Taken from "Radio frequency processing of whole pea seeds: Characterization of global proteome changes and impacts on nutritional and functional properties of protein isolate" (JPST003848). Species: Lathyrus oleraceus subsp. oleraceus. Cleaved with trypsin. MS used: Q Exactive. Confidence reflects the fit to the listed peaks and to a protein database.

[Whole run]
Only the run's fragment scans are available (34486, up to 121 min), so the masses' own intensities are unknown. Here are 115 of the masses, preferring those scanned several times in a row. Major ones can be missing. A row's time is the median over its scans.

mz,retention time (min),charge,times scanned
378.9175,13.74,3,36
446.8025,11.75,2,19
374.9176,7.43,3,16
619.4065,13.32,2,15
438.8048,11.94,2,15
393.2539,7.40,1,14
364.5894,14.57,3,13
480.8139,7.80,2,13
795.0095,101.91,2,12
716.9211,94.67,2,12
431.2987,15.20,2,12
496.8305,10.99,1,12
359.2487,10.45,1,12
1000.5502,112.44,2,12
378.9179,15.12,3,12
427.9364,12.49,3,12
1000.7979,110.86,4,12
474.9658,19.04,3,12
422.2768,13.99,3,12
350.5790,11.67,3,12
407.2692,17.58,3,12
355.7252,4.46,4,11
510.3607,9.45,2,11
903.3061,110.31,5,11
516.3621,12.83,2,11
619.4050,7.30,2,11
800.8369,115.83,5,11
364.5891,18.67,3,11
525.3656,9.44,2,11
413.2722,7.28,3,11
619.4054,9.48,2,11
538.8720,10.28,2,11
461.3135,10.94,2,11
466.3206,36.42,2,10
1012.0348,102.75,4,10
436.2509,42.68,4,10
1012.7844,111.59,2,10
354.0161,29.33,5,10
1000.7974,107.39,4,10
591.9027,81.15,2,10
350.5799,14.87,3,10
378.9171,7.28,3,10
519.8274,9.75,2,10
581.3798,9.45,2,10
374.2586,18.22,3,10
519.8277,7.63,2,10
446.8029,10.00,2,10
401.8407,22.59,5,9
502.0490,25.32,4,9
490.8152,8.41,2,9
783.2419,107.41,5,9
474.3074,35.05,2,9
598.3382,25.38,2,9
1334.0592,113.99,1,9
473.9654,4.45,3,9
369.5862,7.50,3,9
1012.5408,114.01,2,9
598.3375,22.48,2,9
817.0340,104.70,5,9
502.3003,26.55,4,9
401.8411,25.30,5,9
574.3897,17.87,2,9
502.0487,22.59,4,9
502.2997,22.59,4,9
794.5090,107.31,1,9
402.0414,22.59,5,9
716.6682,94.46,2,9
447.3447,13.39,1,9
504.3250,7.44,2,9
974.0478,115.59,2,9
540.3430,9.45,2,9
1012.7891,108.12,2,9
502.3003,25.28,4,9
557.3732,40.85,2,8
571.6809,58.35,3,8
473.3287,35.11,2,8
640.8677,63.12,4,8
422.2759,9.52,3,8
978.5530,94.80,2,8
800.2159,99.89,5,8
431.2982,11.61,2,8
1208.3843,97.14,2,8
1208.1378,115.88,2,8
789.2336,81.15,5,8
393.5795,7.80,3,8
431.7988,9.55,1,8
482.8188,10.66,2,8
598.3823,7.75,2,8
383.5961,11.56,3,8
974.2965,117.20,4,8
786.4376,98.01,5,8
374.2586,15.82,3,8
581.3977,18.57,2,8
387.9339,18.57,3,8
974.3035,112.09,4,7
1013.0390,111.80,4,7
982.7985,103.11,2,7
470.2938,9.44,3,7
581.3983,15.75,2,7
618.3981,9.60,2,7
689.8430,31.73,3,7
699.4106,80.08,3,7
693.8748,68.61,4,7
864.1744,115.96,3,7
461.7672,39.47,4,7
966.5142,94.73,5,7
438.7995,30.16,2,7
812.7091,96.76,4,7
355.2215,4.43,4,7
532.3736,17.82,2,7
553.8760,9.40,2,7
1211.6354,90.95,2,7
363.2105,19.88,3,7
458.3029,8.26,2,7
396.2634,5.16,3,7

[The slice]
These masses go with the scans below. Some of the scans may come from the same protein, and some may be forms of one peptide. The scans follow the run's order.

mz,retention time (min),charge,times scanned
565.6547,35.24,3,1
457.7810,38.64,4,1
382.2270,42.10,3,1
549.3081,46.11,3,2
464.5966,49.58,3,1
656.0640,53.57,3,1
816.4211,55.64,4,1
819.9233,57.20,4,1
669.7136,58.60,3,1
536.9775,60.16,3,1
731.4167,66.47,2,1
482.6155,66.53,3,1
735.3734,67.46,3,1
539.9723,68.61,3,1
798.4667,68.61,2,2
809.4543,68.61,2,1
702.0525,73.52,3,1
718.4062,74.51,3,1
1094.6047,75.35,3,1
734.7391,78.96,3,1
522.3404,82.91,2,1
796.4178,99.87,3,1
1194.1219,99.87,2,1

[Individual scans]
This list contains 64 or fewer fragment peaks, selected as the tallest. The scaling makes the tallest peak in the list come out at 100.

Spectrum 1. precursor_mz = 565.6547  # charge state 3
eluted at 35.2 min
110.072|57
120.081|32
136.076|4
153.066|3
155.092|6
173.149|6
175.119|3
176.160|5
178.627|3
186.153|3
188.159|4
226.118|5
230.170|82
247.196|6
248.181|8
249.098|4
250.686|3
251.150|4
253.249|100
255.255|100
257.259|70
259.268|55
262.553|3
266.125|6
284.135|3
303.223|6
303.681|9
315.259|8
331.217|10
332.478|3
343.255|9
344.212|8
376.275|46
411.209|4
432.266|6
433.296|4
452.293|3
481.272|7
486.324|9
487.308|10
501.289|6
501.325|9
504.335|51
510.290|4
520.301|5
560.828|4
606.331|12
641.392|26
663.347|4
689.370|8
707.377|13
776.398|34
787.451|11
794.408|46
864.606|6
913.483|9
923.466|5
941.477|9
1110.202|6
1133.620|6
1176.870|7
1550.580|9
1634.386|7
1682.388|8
Sequences that fit:
- (tmt)-TTSSTSFLHQK(tmt) | firm, 99%
Ion assignments:
376.275 → y1 +K(tmt)
504.335 → y2 +Q
641.392 → y3 +H
331.217 → b1 +(tmt)-T
432.266 → b2 +T
606.331 → b4 +SS
707.377 → b5 +T
794.408 → b6 +S
941.477 → b7 +F
486.324 → y2-H2O
487.308 → y2-NH3
501.289 → b3-H2O
689.370 → b5-H2O
776.398 → b6-H2O
923.466 → b7-H2O
303.223 → a1
913.483 → a7
110.072 → immonium H
120.081 → immonium F
230.170 → whole tag

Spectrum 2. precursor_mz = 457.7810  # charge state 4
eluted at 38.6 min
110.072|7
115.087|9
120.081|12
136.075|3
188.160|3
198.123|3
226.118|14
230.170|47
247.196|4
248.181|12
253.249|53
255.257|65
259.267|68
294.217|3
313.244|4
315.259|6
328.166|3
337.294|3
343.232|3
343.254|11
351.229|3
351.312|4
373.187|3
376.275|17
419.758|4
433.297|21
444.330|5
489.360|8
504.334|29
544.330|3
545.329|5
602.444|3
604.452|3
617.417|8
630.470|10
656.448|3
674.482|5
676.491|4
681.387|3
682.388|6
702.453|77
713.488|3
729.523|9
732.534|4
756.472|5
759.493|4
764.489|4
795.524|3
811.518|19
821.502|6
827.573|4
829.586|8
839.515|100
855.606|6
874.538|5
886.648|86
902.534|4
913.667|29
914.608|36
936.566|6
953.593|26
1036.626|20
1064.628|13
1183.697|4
Sequences that fit: no reliable match

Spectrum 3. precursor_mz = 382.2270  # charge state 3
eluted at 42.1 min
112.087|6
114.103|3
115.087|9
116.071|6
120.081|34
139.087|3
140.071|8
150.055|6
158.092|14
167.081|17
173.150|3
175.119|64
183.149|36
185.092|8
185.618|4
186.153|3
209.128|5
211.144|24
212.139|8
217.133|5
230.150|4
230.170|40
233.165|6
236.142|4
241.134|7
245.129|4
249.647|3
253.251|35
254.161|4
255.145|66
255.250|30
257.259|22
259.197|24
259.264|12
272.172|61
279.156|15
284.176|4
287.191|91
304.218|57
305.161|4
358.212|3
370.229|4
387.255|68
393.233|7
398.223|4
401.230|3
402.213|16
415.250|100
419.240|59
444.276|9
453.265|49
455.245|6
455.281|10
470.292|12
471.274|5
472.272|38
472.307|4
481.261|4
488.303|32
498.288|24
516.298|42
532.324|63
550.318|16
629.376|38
Sequences that fit:
- (tmt)-GQTPLFPR | firm, 99%
Ion assignments:
175.119 → y1 +R
272.172 → y2 +P
419.240 → y3 +F
532.324 → y4 +L
629.376 → y5 +P
287.191 → b1 +(tmt)-G
415.250 → b2 +Q
516.298 → b3 +T
158.092 → y1-NH3
254.161 → y2-H2O
255.145 → y2-NH3
401.230 → y3-H2O
402.213 → y3-NH3
398.223 → b2-NH3
498.288 → b3-H2O
259.197 → a1
387.255 → a2
488.303 → a3
183.149 → int. PL-CO
211.144 → int. PL
217.133 → int. FP-CO
245.129 → int. FP
358.212 → int. PLF
112.087 → immonium R-NH3
120.081 → immonium F
230.170 → whole tag

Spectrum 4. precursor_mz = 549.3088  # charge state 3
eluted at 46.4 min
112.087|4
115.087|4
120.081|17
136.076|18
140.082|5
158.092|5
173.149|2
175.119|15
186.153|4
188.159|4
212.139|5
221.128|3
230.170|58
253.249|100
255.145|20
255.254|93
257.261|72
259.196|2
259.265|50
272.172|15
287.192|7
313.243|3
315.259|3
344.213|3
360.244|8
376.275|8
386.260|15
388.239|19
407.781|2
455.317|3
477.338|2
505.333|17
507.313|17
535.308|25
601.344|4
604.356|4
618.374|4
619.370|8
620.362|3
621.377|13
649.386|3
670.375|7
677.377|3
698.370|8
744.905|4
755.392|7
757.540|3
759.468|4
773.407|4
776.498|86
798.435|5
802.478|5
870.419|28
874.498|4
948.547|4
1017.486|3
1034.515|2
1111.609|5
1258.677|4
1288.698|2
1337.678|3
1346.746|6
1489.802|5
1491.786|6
Sequences that fit:
- (tmt)-GTFYGN(deam)FK(tmt)PR | firm, 99%
Ion assignments:
175.119 → y1 +R
272.172 → y2 +P
776.498 → y4 +FK(tmt)
948.547 → y6 +GN(deam)
1111.609 → y7 +Y
1258.677 → y8 +F
287.192 → b1 +(tmt)-G
388.239 → b2 +T
535.308 → b3 +F
698.370 → b4 +Y
755.392 → b5 +G
870.419 → b6 +N(deam)
1017.486 → b7 +F
158.092 → y1-NH3
255.145 → y2-NH3
759.468 → y4-NH3
874.498 → y5-NH3
259.196 → a1
360.244 → a2
507.313 → a3
670.375 → a4
620.362 → int. N(deam)FK(tmt)
677.377 → int. GN(deam)FK(tmt)
112.087 → immonium R-NH3
120.081 → immonium F
136.076 → immonium Y
230.170 → whole tag

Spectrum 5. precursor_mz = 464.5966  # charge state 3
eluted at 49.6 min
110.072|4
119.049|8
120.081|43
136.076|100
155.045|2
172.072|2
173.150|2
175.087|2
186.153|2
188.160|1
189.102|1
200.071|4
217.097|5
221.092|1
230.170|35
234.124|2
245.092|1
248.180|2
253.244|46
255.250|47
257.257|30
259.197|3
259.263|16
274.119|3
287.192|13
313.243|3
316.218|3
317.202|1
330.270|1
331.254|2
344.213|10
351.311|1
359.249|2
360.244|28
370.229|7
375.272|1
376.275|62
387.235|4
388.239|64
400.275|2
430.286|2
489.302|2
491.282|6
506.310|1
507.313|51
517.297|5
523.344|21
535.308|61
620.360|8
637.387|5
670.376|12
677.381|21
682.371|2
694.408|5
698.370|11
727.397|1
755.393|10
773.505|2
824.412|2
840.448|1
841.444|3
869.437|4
Against scan 4, this peptide measures about 254.14 Da lighter. Recurring here: that scan's b1, b2, b3, b4 and b5. Moved by the same mass: that scan's y6 to 694.408 (y4 here).
Sequences that fit:
- (tmt)-GTFYGNFK(tmt) | firm, 99%
Ion assignments:
376.275 → y1 +K(tmt)
523.344 → y2 +F
637.387 → y3 +N
694.408 → y4 +G
287.192 → b1 +(tmt)-G
388.239 → b2 +T
535.308 → b3 +F
698.370 → b4 +Y
755.393 → b5 +G
869.437 → b6 +N
359.249 → y1-NH3
620.360 → y3-NH3
677.381 → y4-NH3
840.448 → y5-NH3
370.229 → b2-H2O
517.297 → b3-H2O
259.197 → a1
360.244 → a2
507.313 → a3
670.376 → a4
727.397 → a5
841.444 → a6
172.072 → int. GN
221.092 → int. YG
120.081 → immonium F
136.076 → immonium Y
230.170 → whole tag

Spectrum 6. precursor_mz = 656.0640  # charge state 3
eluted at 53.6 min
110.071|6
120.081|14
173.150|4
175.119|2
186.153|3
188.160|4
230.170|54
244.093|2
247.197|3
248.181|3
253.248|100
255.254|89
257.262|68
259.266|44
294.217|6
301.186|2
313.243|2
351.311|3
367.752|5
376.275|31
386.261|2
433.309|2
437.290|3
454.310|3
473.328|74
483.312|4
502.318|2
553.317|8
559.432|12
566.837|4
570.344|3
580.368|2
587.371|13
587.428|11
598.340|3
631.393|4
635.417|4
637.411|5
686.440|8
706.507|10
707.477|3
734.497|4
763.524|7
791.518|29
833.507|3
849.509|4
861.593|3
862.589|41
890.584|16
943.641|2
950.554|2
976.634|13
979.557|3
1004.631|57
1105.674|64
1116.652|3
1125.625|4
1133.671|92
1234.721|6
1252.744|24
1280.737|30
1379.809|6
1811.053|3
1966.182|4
Sequences that fit:
- (tmt)-K(tmt)FGVNEFVNPK(tmt) | firm, 99%
Ion assignments:
376.275 → y1 +K(tmt)
473.328 → y2 +P
587.371 → y3 +N
686.440 → y4 +V
833.507 → y5 +F
587.428 → b1 +(tmt)-K(tmt)
294.217 → b1 2+
734.497 → b2 +F
367.752 → b2 2+
791.518 → b3 +G
890.584 → b4 +V
1004.631 → b5 +N
1133.671 → b6 +E
1280.737 → b7 +F
1379.809 → b8 +V
570.344 → y3-NH3
1116.652 → b6-NH3
559.432 → a1
706.507 → a2
763.524 → a3
862.589 → a4
976.634 → a5
1105.674 → a6
1252.744 → a7
1966.182 → precursor
244.093 → int. NE
120.081 → immonium F
230.170 → whole tag

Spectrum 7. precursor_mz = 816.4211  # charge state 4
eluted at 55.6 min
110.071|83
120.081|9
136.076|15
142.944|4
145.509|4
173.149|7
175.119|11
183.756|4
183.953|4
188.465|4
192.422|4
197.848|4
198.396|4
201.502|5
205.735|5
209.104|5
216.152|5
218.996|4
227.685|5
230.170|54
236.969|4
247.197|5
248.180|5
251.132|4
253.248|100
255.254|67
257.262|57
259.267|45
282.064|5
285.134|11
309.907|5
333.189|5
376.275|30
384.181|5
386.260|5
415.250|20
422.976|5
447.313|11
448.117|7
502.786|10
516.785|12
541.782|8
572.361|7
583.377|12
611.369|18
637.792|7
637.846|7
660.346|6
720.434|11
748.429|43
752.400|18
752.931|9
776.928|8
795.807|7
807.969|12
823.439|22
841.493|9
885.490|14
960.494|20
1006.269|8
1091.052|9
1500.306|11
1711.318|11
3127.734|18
Sequences that fit:
- [+229.1629]-GQPVHHFVGTSTFSEYTVVHAGC[+45.9877]VAK[+229.1629] | good, 90%
Ion assignments:
376.275 → y1 +K[+229.1629]
447.313 → y2 +A
752.400 → y5 +GC[+45.9877]V
823.439 → y6 +A
960.494 → y7 +H
415.250 → b2 +[+229.1629]-GQ
611.369 → b4 +PV
748.429 → b5 +H
885.490 → b6 +H
516.785 → b7 2+ +F
583.377 → a4
720.434 → a5
110.071 → immonium H
120.081 → immonium F
136.076 → immonium Y
230.170 → whole tag

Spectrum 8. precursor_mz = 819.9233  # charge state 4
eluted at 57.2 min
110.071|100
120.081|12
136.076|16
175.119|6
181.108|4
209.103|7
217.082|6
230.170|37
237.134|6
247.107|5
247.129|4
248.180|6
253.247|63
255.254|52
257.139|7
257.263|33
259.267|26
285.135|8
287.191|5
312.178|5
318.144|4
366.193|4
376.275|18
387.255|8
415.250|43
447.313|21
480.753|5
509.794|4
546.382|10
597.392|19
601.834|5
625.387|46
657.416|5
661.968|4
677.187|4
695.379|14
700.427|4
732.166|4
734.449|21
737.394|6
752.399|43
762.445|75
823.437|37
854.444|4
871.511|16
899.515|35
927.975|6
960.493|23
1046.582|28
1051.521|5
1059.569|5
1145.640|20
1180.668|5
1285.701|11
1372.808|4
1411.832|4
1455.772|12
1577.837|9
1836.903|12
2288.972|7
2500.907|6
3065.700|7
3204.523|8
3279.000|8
Sequences that fit:
- [+229.1629]-GQPIHHFVGTSTFSEYTVVHAGC[+45.9877]VAK[+229.1629] | good, 90%
Ion assignments:
376.275 → y1 +K[+229.1629]
447.313 → y2 +A
546.382 → y3 +V
695.379 → y4 +C[+45.9877]
752.399 → y5 +G
823.437 → y6 +A
960.493 → y7 +H
480.753 → y7 2+
1059.569 → y8 +V
287.191 → b1 +[+229.1629]-G
415.250 → b2 +Q
625.387 → b4 +PI
762.445 → b5 +H
1046.582 → b7 +HF
1145.640 → b8 +V
601.834 → b9 2+ +G
927.975 → b15 2+
1285.701 → b10-H2O
737.394 → b12-H2O 2+
854.444 → b14-H2O 2+
1051.521 → b17-NH3 2+
387.255 → a2
597.392 → a4
734.449 → a5
181.108 → int. HA-CO
209.103 → int. HA
217.082 → int. SE
237.134 → int. VH
257.139 → int. HF-CO
285.135 → int. HF
110.071 → immonium H
120.081 → immonium F
136.076 → immonium Y
230.170 → whole tag

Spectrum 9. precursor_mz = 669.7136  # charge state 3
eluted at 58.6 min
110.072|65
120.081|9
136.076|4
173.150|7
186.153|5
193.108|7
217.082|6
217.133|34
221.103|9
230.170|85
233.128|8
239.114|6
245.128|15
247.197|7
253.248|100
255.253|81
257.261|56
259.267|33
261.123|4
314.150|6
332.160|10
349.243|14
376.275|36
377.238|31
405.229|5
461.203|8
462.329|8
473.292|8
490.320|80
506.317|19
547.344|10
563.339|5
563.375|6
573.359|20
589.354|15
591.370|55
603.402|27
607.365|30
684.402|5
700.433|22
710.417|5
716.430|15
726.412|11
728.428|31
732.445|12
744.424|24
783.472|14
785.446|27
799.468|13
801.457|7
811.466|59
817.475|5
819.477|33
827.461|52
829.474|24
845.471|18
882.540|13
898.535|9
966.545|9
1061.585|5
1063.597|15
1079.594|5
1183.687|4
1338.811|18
Sequences that fit:
- (tmt)-FITH(ox)TVPFSEINK(tmt) | speculative, 20%
- (tmt)-FITHTVP(ox)FSEINK(tmt) | speculative, 15%
- something else | fair, 65%
Ion assignments, taking the likeliest candidate:
376.275 → y1 +K(tmt)
603.402 → y3 +IN
732.445 → y4 +E
819.477 → y5 +S
966.545 → y6 +F
1063.597 → y7 +P
377.238 → b1 +(tmt)-F
490.320 → b2 +I
591.370 → b3 +T
744.424 → b4 +H(ox)
845.471 → b5 +T
473.292 → y2-NH3
573.359 → b3-H2O
726.412 → b4-H2O
827.461 → b5-H2O
349.243 → a1
462.329 → a2
563.375 → a3
716.430 → a4
817.475 → a5
314.150 → int. PFS-H2O
332.160 → int. PFS
461.203 → int. PFSE
110.072 → immonium H
120.081 → immonium F
230.170 → whole tag

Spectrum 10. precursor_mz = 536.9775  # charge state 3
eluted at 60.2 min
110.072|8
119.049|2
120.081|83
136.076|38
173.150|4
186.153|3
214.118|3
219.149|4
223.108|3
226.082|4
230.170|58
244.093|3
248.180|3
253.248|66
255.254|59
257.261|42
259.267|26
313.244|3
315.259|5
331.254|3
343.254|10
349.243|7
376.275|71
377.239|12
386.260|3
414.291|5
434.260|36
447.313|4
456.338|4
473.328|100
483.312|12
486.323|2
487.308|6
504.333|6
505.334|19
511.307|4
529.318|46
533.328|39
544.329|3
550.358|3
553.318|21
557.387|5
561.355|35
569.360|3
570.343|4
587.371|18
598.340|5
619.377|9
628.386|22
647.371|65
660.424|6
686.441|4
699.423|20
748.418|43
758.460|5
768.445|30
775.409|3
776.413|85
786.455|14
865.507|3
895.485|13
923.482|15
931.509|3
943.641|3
Against scan 6, the neutral mass is about 357.26 Da lighter. Recurring here: that scan's y1, y2, y3 and y4. Moved by the same mass: scan 6's b2 to 377.239 (b1 here), b3 to 434.260 (b2 here), b4 to 533.328 (b3 here), b5 to 647.371 (b4 here), b6 to 776.413 (b5 here).
Sequences that fit:
- (tmt)-FGVNEFVNPK(tmt) | firm, 99%
Ion assignments:
376.275 → y1 +K(tmt)
473.328 → y2 +P
587.371 → y3 +N
686.441 → y4 +V
377.239 → b1 +(tmt)-F
434.260 → b2 +G
533.328 → b3 +V
647.371 → b4 +N
776.413 → b5 +E
923.482 → b6 +F
569.360 → y3-H2O
570.343 → y3-NH3
349.243 → a1
505.334 → a3
619.377 → a4
748.418 → a5
895.485 → a6
214.118 → int. VN
226.082 → int. NE-H2O
244.093 → int. NE
120.081 → immonium F
230.170 → whole tag

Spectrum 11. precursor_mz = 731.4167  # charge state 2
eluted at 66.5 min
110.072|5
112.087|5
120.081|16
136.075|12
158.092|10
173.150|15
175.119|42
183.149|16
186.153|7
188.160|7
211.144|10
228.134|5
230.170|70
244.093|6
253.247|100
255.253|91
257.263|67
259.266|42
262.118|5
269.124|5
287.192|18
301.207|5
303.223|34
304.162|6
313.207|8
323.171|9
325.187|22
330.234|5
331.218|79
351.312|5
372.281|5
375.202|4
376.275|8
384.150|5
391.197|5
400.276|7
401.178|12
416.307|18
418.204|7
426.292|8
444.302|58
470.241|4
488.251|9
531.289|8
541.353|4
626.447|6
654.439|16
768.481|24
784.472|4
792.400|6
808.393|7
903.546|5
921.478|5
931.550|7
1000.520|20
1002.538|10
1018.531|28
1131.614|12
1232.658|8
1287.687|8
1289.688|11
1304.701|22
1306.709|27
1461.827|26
Sequences that fit: none found

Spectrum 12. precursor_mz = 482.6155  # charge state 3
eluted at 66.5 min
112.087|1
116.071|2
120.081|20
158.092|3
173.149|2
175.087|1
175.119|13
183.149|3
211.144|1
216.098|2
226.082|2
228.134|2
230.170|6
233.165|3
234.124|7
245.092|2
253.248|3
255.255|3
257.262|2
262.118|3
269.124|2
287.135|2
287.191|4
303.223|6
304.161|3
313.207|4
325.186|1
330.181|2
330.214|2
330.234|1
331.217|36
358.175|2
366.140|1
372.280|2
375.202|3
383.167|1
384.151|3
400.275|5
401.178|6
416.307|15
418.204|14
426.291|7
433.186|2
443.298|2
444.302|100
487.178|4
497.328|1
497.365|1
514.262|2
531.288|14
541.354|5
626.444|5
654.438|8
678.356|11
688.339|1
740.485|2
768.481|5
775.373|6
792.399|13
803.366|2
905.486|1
Sequences that fit:
- (tmt)-TLPINFLNER | firm, 99%
Ion assignments:
175.119 → y1 +R
304.161 → y2 +E
418.204 → y3 +N
531.288 → y4 +L
678.356 → y5 +F
792.399 → y6 +N
905.486 → y7 +I
331.217 → b1 +(tmt)-T
444.302 → b2 +L
541.354 → b3 +P
654.438 → b4 +I
768.481 → b5 +N
158.092 → y1-NH3
287.135 → y2-NH3
401.178 → y3-NH3
514.262 → y4-NH3
775.373 → y6-NH3
426.291 → b2-H2O
303.223 → a1
416.307 → a2
626.444 → a4
740.485 → a5
183.149 → int. LP-CO
211.144 → int. LP
228.134 → int. IN
234.124 → int. NF-CO
262.118 → int. NF
325.186 → int. PIN
375.202 → int. INF
112.087 → immonium R-NH3
120.081 → immonium F
230.170 → whole tag

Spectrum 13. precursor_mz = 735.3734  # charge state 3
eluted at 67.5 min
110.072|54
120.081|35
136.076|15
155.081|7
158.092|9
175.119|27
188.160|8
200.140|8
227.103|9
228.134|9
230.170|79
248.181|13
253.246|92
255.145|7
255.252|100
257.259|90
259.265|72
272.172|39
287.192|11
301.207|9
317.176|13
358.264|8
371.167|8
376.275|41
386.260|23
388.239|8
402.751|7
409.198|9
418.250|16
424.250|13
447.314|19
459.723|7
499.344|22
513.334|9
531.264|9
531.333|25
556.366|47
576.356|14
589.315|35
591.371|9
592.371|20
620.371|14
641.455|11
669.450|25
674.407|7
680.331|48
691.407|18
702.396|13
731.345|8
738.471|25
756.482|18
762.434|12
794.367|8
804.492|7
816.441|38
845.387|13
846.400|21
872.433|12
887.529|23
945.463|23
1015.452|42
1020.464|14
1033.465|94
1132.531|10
Sequences that fit:
- [+229.1629]-TSLC[+45.9877]HTDVYFWEAK[+229.1629] | good, 90%
Ion assignments:
376.275 → y1 +K[+229.1629]
447.314 → y2 +A
576.356 → y3 +E
762.434 → y4 +W
418.250 → b2 +[+229.1629]-TS
531.333 → b3 +L
680.331 → b4 +C[+45.9877]
409.198 → b5 2+ +H
459.723 → b6 2+ +T
1033.465 → b7 +D
1132.531 → b8 +V
358.264 → y1-H2O
1015.452 → b7-H2O
110.072 → immonium H
120.081 → immonium F
136.076 → immonium Y
230.170 → whole tag

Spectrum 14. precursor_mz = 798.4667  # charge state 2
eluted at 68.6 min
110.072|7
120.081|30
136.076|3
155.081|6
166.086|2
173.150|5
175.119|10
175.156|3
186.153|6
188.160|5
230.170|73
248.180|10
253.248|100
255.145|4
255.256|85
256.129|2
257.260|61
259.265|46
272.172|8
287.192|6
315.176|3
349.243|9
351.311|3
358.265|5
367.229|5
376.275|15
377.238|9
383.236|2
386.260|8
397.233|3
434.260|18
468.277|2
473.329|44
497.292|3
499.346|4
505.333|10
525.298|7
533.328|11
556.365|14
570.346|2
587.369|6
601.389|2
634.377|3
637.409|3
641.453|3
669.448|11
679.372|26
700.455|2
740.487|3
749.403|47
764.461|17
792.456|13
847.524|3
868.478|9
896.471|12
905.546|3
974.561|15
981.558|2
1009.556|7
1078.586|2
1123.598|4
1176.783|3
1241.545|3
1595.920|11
Sequences that fit:
- (tmt)-FGVTDFINPK(tmt) | firm, 99%
Ion assignments:
376.275 → y1 +K(tmt)
473.329 → y2 +P
587.369 → y3 +N
700.455 → y4 +I
847.524 → y5 +F
377.238 → b1 +(tmt)-F
434.260 → b2 +G
533.328 → b3 +V
634.377 → b4 +T
749.403 → b5 +D
896.471 → b6 +F
1009.556 → b7 +I
1123.598 → b8 +N
358.265 → y1-H2O
570.346 → y3-NH3
349.243 → a1
505.333 → a3
868.478 → a6
981.558 → a7
1595.920 → precursor
120.081 → immonium F
230.170 → whole tag

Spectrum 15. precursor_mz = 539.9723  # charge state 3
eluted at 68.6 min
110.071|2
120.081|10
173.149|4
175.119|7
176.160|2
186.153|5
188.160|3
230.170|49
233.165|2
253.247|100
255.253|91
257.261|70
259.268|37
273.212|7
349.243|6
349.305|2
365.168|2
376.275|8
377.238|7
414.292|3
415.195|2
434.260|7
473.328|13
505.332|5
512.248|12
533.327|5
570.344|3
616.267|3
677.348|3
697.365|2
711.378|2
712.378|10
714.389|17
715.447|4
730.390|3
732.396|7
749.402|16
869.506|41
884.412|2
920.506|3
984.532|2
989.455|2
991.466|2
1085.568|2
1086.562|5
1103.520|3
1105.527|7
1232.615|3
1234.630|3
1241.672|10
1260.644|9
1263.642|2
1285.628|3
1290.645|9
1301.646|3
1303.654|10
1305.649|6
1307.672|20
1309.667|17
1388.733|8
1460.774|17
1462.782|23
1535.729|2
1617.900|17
Sequences that fit: no peptide assigned

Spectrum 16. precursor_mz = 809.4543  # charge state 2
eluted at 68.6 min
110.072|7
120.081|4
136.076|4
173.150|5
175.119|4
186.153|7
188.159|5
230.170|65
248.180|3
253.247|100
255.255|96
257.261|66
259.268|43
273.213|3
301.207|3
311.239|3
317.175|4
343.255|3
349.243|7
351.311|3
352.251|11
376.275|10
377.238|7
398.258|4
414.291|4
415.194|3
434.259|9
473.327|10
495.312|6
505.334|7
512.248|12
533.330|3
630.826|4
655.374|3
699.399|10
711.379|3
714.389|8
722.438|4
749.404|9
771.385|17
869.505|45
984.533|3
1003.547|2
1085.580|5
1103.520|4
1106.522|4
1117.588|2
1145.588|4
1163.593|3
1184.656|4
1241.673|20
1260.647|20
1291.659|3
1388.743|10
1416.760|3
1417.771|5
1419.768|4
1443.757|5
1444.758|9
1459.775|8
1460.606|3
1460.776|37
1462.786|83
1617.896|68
Sequences that fit: none found

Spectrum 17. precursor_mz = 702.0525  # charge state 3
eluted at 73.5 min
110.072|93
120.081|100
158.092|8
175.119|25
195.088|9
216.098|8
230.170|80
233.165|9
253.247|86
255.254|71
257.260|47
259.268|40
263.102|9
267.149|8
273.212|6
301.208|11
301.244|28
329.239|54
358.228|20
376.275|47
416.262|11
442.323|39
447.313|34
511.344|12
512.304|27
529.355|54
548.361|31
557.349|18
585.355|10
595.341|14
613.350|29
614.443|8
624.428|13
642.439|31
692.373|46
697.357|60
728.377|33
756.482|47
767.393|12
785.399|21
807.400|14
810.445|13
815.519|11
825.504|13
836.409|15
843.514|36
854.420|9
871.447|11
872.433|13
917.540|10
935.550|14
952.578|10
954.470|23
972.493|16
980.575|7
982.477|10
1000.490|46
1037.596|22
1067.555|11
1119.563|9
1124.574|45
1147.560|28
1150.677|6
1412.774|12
Sequences that fit:
- (tmt)-VISLNSHGLFDFEQLR | firm, 99%
Ion assignments:
175.119 → y1 +R
416.262 → y3 +QL
692.373 → y5 +FE
807.400 → y6 +D
954.470 → y7 +F
1067.555 → y8 +L
1124.574 → y9 +G
329.239 → b1 +(tmt)-V
442.323 → b2 +I
529.355 → b3 +S
642.439 → b4 +L
756.482 → b5 +N
843.514 → b6 +S
980.575 → b7 +H
1037.596 → b8 +G
1150.677 → b9 +L
1412.774 → b11 +FD
158.092 → y1-NH3
511.344 → b3-H2O
624.428 → b4-H2O
825.504 → b6-H2O
301.244 → a1
614.443 → a4
815.519 → a6
952.578 → a7
195.088 → int. HG
263.102 → int. FD
110.072 → immonium H
120.081 → immonium F
230.170 → whole tag

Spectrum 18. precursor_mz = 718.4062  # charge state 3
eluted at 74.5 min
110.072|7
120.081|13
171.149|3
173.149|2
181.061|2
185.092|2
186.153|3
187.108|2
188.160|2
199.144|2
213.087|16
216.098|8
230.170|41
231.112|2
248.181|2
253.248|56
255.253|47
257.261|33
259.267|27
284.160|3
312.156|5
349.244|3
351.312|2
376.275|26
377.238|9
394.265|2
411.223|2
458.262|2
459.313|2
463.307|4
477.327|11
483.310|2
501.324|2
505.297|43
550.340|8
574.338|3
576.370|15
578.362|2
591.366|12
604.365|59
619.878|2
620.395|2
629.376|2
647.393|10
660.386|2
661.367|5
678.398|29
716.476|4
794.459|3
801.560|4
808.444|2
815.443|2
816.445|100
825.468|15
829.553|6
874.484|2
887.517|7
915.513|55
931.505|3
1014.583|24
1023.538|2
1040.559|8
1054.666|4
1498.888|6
Sequences that fit:
- (tmt)-FQVPDVVVSQFSNTK(tmt) | firm, 99%
Ion assignments:
376.275 → y1 +K(tmt)
477.327 → y2 +T
591.366 → y3 +N
678.398 → y4 +S
825.468 → y5 +F
1040.559 → y7 +SQ
377.238 → b1 +(tmt)-F
505.297 → b2 +Q
604.365 → b3 +V
816.445 → b5 +PD
915.513 → b6 +V
1014.583 → b7 +V
459.313 → y2-H2O
574.338 → y3-NH3
660.386 → y4-H2O
661.367 → y4-NH3
808.444 → y5-NH3
1023.538 → y7-NH3
349.244 → a1
576.370 → a3
887.517 → a6
171.149 → int. VV-CO
185.092 → int. PD-CO
187.108 → int. VS
199.144 → int. VV
213.087 → int. PD
216.098 → int. SQ
312.156 → int. VPD
411.223 → int. VPDV
120.081 → immonium F
230.170 → whole tag

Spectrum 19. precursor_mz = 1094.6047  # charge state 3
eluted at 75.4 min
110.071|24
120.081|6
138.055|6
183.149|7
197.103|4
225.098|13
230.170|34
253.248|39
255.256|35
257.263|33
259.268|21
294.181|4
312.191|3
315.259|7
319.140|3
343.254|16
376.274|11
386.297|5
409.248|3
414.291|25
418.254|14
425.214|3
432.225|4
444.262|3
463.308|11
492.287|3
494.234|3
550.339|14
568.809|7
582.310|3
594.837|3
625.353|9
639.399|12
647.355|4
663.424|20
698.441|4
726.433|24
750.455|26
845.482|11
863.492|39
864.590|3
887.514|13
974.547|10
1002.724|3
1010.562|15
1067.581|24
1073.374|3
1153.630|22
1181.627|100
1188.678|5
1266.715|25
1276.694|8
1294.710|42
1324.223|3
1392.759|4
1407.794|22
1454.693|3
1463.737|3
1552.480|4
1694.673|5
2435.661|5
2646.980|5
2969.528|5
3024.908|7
Sequences that fit:
- (tmt)-LAPQSHFGNIIVFDDPITLSHSLSSK(tmt) | firm, 99%
Ion assignments:
376.274 → y1 +K(tmt)
463.308 → y2 +S
550.339 → y3 +S
663.424 → y4 +L
750.455 → y5 +S
887.514 → y6 +H
444.262 → y6 2+
974.547 → y7 +S
1188.678 → y9 +TL
594.837 → y9 2+
343.254 → b1 +(tmt)-L
414.291 → b2 +A
639.399 → b4 +PQ
726.433 → b5 +S
863.492 → b6 +H
1010.562 → b7 +F
1067.581 → b8 +G
1181.627 → b9 +N
1294.710 → b10 +I
1407.794 → b11 +I
845.482 → b6-H2O
582.310 → b9-H2O 2+
1276.694 → b10-H2O
315.259 → a1
386.297 → a2
698.441 → a5
1153.630 → a9
1266.715 → a10
197.103 → int. SH-CO
225.098 → int. SH
294.181 → int. PIT-H2O
312.191 → int. PIT
319.140 → int. FGN
425.214 → int. LSHS
432.225 → int. FGNI
110.071 → immonium H
120.081 → immonium F
230.170 → whole tag

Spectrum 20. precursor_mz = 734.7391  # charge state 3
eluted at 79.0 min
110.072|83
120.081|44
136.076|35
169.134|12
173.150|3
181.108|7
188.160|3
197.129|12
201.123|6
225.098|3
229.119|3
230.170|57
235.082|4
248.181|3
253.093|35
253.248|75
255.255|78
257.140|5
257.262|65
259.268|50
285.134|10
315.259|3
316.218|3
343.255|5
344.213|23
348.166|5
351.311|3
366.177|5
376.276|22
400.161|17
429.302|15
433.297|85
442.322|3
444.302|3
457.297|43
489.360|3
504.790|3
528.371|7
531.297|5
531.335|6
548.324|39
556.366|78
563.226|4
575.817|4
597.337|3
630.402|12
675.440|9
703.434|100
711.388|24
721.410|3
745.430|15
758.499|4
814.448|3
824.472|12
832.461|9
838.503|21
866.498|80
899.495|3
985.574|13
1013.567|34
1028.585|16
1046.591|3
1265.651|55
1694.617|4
Sequences that fit:
- (tmt)-NLVFYFHDILYN(deam)GK(tmt) | firm, 99%
Ion assignments:
376.276 → y1 +K(tmt)
433.297 → y2 +G
548.324 → y3 +N(deam)
711.388 → y4 +Y
824.472 → y5 +L
344.213 → b1 +(tmt)-N
457.297 → b2 +L
556.366 → b3 +V
703.434 → b4 +F
866.498 → b5 +Y
1013.567 → b6 +F
575.817 → b7 2+ +H
1265.651 → b8 +D
531.297 → y3-NH3
316.218 → a1
429.302 → a2
528.371 → a3
675.440 → a4
838.503 → a5
985.574 → a6
201.123 → int. DI-CO
225.098 → int. HD-CO
229.119 → int. DI
253.093 → int. HD
257.140 → int. FH-CO
285.134 → int. FH
366.177 → int. HDI
400.161 → int. FHD
563.226 → int. YFHD
110.072 → immonium H
120.081 → immonium F
136.076 → immonium Y
230.170 → whole tag

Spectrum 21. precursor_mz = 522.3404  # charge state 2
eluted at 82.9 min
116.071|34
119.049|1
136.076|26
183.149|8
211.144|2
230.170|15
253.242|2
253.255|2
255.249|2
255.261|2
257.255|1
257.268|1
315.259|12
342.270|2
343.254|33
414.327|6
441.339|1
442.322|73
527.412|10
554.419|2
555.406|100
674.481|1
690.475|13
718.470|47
Sequences that fit:
- (tmt)-IVIYPIP | good, 90%
Ion assignments:
116.071 → y1 +P
343.254 → b1 +(tmt)-I
442.322 → b2 +V
555.406 → b3 +I
718.470 → b4 +Y
211.144 → y2-H2O
315.259 → a1
414.327 → a2
527.412 → a3
690.475 → a4
136.076 → immonium Y
230.170 → whole tag

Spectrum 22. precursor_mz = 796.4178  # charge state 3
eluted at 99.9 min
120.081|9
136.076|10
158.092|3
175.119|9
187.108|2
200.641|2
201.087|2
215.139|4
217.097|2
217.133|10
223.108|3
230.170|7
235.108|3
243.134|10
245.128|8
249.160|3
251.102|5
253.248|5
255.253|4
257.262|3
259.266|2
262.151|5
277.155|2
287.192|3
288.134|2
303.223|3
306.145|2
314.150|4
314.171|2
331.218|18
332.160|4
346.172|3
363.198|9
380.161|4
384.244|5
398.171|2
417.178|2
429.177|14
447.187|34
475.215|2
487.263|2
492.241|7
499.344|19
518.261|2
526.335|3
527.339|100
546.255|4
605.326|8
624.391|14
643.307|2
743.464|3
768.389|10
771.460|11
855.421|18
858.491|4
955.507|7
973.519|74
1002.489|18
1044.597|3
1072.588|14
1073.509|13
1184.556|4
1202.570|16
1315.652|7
Sequences that fit:
- (tmt)-TPVPFSDVIEAFSYLETSR | firm, 99%
Ion assignments:
175.119 → y1 +R
262.151 → y2 +S
363.198 → y3 +T
492.241 → y4 +E
605.326 → y5 +L
768.389 → y6 +Y
855.421 → y7 +S
1002.489 → y8 +F
1202.570 → y10 +EA
1315.652 → y11 +I
331.218 → b1 +(tmt)-T
527.339 → b3 +PV
624.391 → b4 +P
771.460 → b5 +F
858.491 → b6 +S
973.519 → b7 +D
1072.588 → b8 +V
158.092 → y1-NH3
245.128 → y2-NH3
346.172 → y3-NH3
475.215 → y4-NH3
1184.556 → y10-H2O
955.507 → b7-H2O
303.223 → a1
499.344 → a3
743.464 → a5
1044.597 → a8
201.087 → int. EA
215.139 → int. IE-CO
217.097 → int. FS-H2O
223.108 → int. SY-CO
235.108 → int. FS
243.134 → int. IE
249.160 → int. YL-CO
251.102 → int. SY
277.155 → int. YL
288.134 → int. AFS-H2O
306.145 → int. AFS
314.150 → int. PFS-H2O
314.171 → int. IEA
332.160 → int. PFS
380.161 → int. FSY-H2O
398.171 → int. FSY
447.187 → int. PFSD
546.255 → int. PFSDV
643.307 → int. PVPFSD
120.081 → immonium F
136.076 → immonium Y
230.170 → whole tag

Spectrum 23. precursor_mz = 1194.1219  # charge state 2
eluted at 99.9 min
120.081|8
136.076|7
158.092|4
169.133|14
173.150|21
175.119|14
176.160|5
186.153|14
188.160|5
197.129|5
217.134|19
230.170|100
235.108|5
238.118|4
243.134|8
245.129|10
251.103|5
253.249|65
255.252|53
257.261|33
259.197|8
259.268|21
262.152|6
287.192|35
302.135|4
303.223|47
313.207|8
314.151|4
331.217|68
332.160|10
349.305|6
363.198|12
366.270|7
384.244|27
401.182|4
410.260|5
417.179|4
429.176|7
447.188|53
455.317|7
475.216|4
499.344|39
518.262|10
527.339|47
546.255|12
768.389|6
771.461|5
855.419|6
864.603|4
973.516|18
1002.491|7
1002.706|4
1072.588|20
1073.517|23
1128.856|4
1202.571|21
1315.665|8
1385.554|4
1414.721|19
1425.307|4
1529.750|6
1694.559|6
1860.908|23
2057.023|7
The same neutral mass as scan 22, in a different charge state and at about the same time. Shared peaks include scan 22's y1, y2, y3, y6, y7, y8, y10 and y11.
Sequences that fit:
- (tmt)-TPVPFSDVIEAFSYLETSR | firm, 99%
Ion assignments:
175.119 → y1 +R
262.152 → y2 +S
363.198 → y3 +T
768.389 → y6 +YLE
855.419 → y7 +S
1002.491 → y8 +F
1073.517 → y9 +A
1202.571 → y10 +E
1315.665 → y11 +I
1414.721 → y12 +V
1529.750 → y13 +D
1860.908 → y16 +PFS
2057.023 → y18 +PV
331.217 → b1 +(tmt)-T
527.339 → b3 +PV
771.461 → b5 +PF
973.516 → b7 +SD
1072.588 → b8 +V
158.092 → y1-NH3
475.216 → y4-NH3
410.260 → b2-H2O
303.223 → a1
499.344 → a3
169.133 → int. PV-CO
197.129 → int. PV
217.134 → int. PF-CO
235.108 → int. FS
243.134 → int. IE
245.129 → int. PF
251.103 → int. SY
302.135 → int. SDV
314.151 → int. PFS-H2O
332.160 → int. PFS
447.188 → int. PFSD
546.255 → int. PFSDV
120.081 → immonium F
136.076 → immonium Y
230.170 → whole tag

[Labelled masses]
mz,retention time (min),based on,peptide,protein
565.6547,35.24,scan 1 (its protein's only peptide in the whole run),(tmt)-TTSSTSFLHQK(tmt),diaminopimelate epimerase (A0A9D4XZ72) (rests on one peptide)
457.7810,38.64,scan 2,unknown,-
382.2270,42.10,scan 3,(tmt)-GQTPLFPR,Alcohol dehydrogenase 1 (P12886)
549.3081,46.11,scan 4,(tmt)-GTFYGN(deam)FK(tmt)PR,a variant or close relative of Alcohol dehydrogenase 1 (P12886)
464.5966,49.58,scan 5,(tmt)-GTFYGNFK(tmt),a variant or close relative of Alcohol dehydrogenase 1 (P12886)
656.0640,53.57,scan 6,(tmt)-K(tmt)FGVNEFVNPK(tmt),Alcohol dehydrogenase 1 (P12886)
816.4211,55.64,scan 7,[+229.1629]-GQPVHHFVGTSTFSEYTVVHAGC[+45.9877]VAK[+229.1629],Alcohol dehydrogenase 1 (P12886)
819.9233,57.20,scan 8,[+229.1629]-GQPIHHFVGTSTFSEYTVVHAGC[+45.9877]VAK[+229.1629],a variant or close relative of Alcohol dehydrogenase 1 (P12886)
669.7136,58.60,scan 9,(tmt)-FITH(ox)TVPFSEINK(tmt) (only a guess),"Alcohol dehydrogenase 1 (P12886), if the peptide is right"
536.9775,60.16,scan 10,(tmt)-FGVNEFVNPK(tmt),Alcohol dehydrogenase 1 (P12886)
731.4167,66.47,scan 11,unknown,-
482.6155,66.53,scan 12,(tmt)-TLPINFLNER,a variant or close relative of Alcohol dehydrogenase 1 (P12886)
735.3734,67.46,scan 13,[+229.1629]-TSLC[+45.9877]HTDVYFWEAK[+229.1629],Alcohol dehydrogenase 1 (P12886)
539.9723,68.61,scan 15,unknown,-
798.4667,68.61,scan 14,(tmt)-FGVTDFINPK(tmt),a variant or close relative of Alcohol dehydrogenase 1 (P12886)
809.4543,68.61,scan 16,unknown,-
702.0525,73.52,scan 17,(tmt)-VISLNSHGLFDFEQLR,"Probable glucan 1,3-alpha-glucosidase (A0A9D5AGN1)"
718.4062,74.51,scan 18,(tmt)-FQVPDVVVSQFSNTK(tmt),"Probable glucan 1,3-alpha-glucosidase (A0A9D5AGN1)"
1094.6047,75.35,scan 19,(tmt)-LAPQSHFGNIIVFDDPITLSHSLSSK(tmt),PI206
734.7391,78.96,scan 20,(tmt)-NLVFYFHDILYN(deam)GK(tmt),PI206
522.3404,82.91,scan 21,(tmt)-IVIYPIP,Enoyl reductase (ER) domain-containing protein (A0A9D5BI80)
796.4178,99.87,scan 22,(tmt)-TPVPFSDVIEAFSYLETSR,Enoyl reductase (ER) domain-containing protein (A0A9D5BI80)
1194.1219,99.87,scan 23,(tmt)-TPVPFSDVIEAFSYLETSR,Enoyl reductase (ER) domain-containing protein (A0A9D5BI80)

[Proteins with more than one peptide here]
- Scans 3, 4, 5, 6, 7, 8, 10, 12, 13 and 14: 10 peptides of Alcohol dehydrogenase 1 (P12886) or of its close relatives. Scan 9 may belong here too.
- Scans 17 and 18: 2 peptides of Probable glucan 1,3-alpha-glucosidase (KIW84_051910, A0A9D5AGN1). These scans cover residues 106-120 and 166-181 of its 914 residues.
- Scans 19 and 20: 2 peptides of Disease resistance response protein 206 (PI206, P13240). These scans cover residues 33-46 and 67-92 of its 184 residues.
- Scans 21, 22 and 23: 2 peptides of Enoyl reductase (ER) domain-containing protein (KIW84_012628, A0A9D5BI80). These scans cover residues 299-317 and 322-328 of its 328 residues.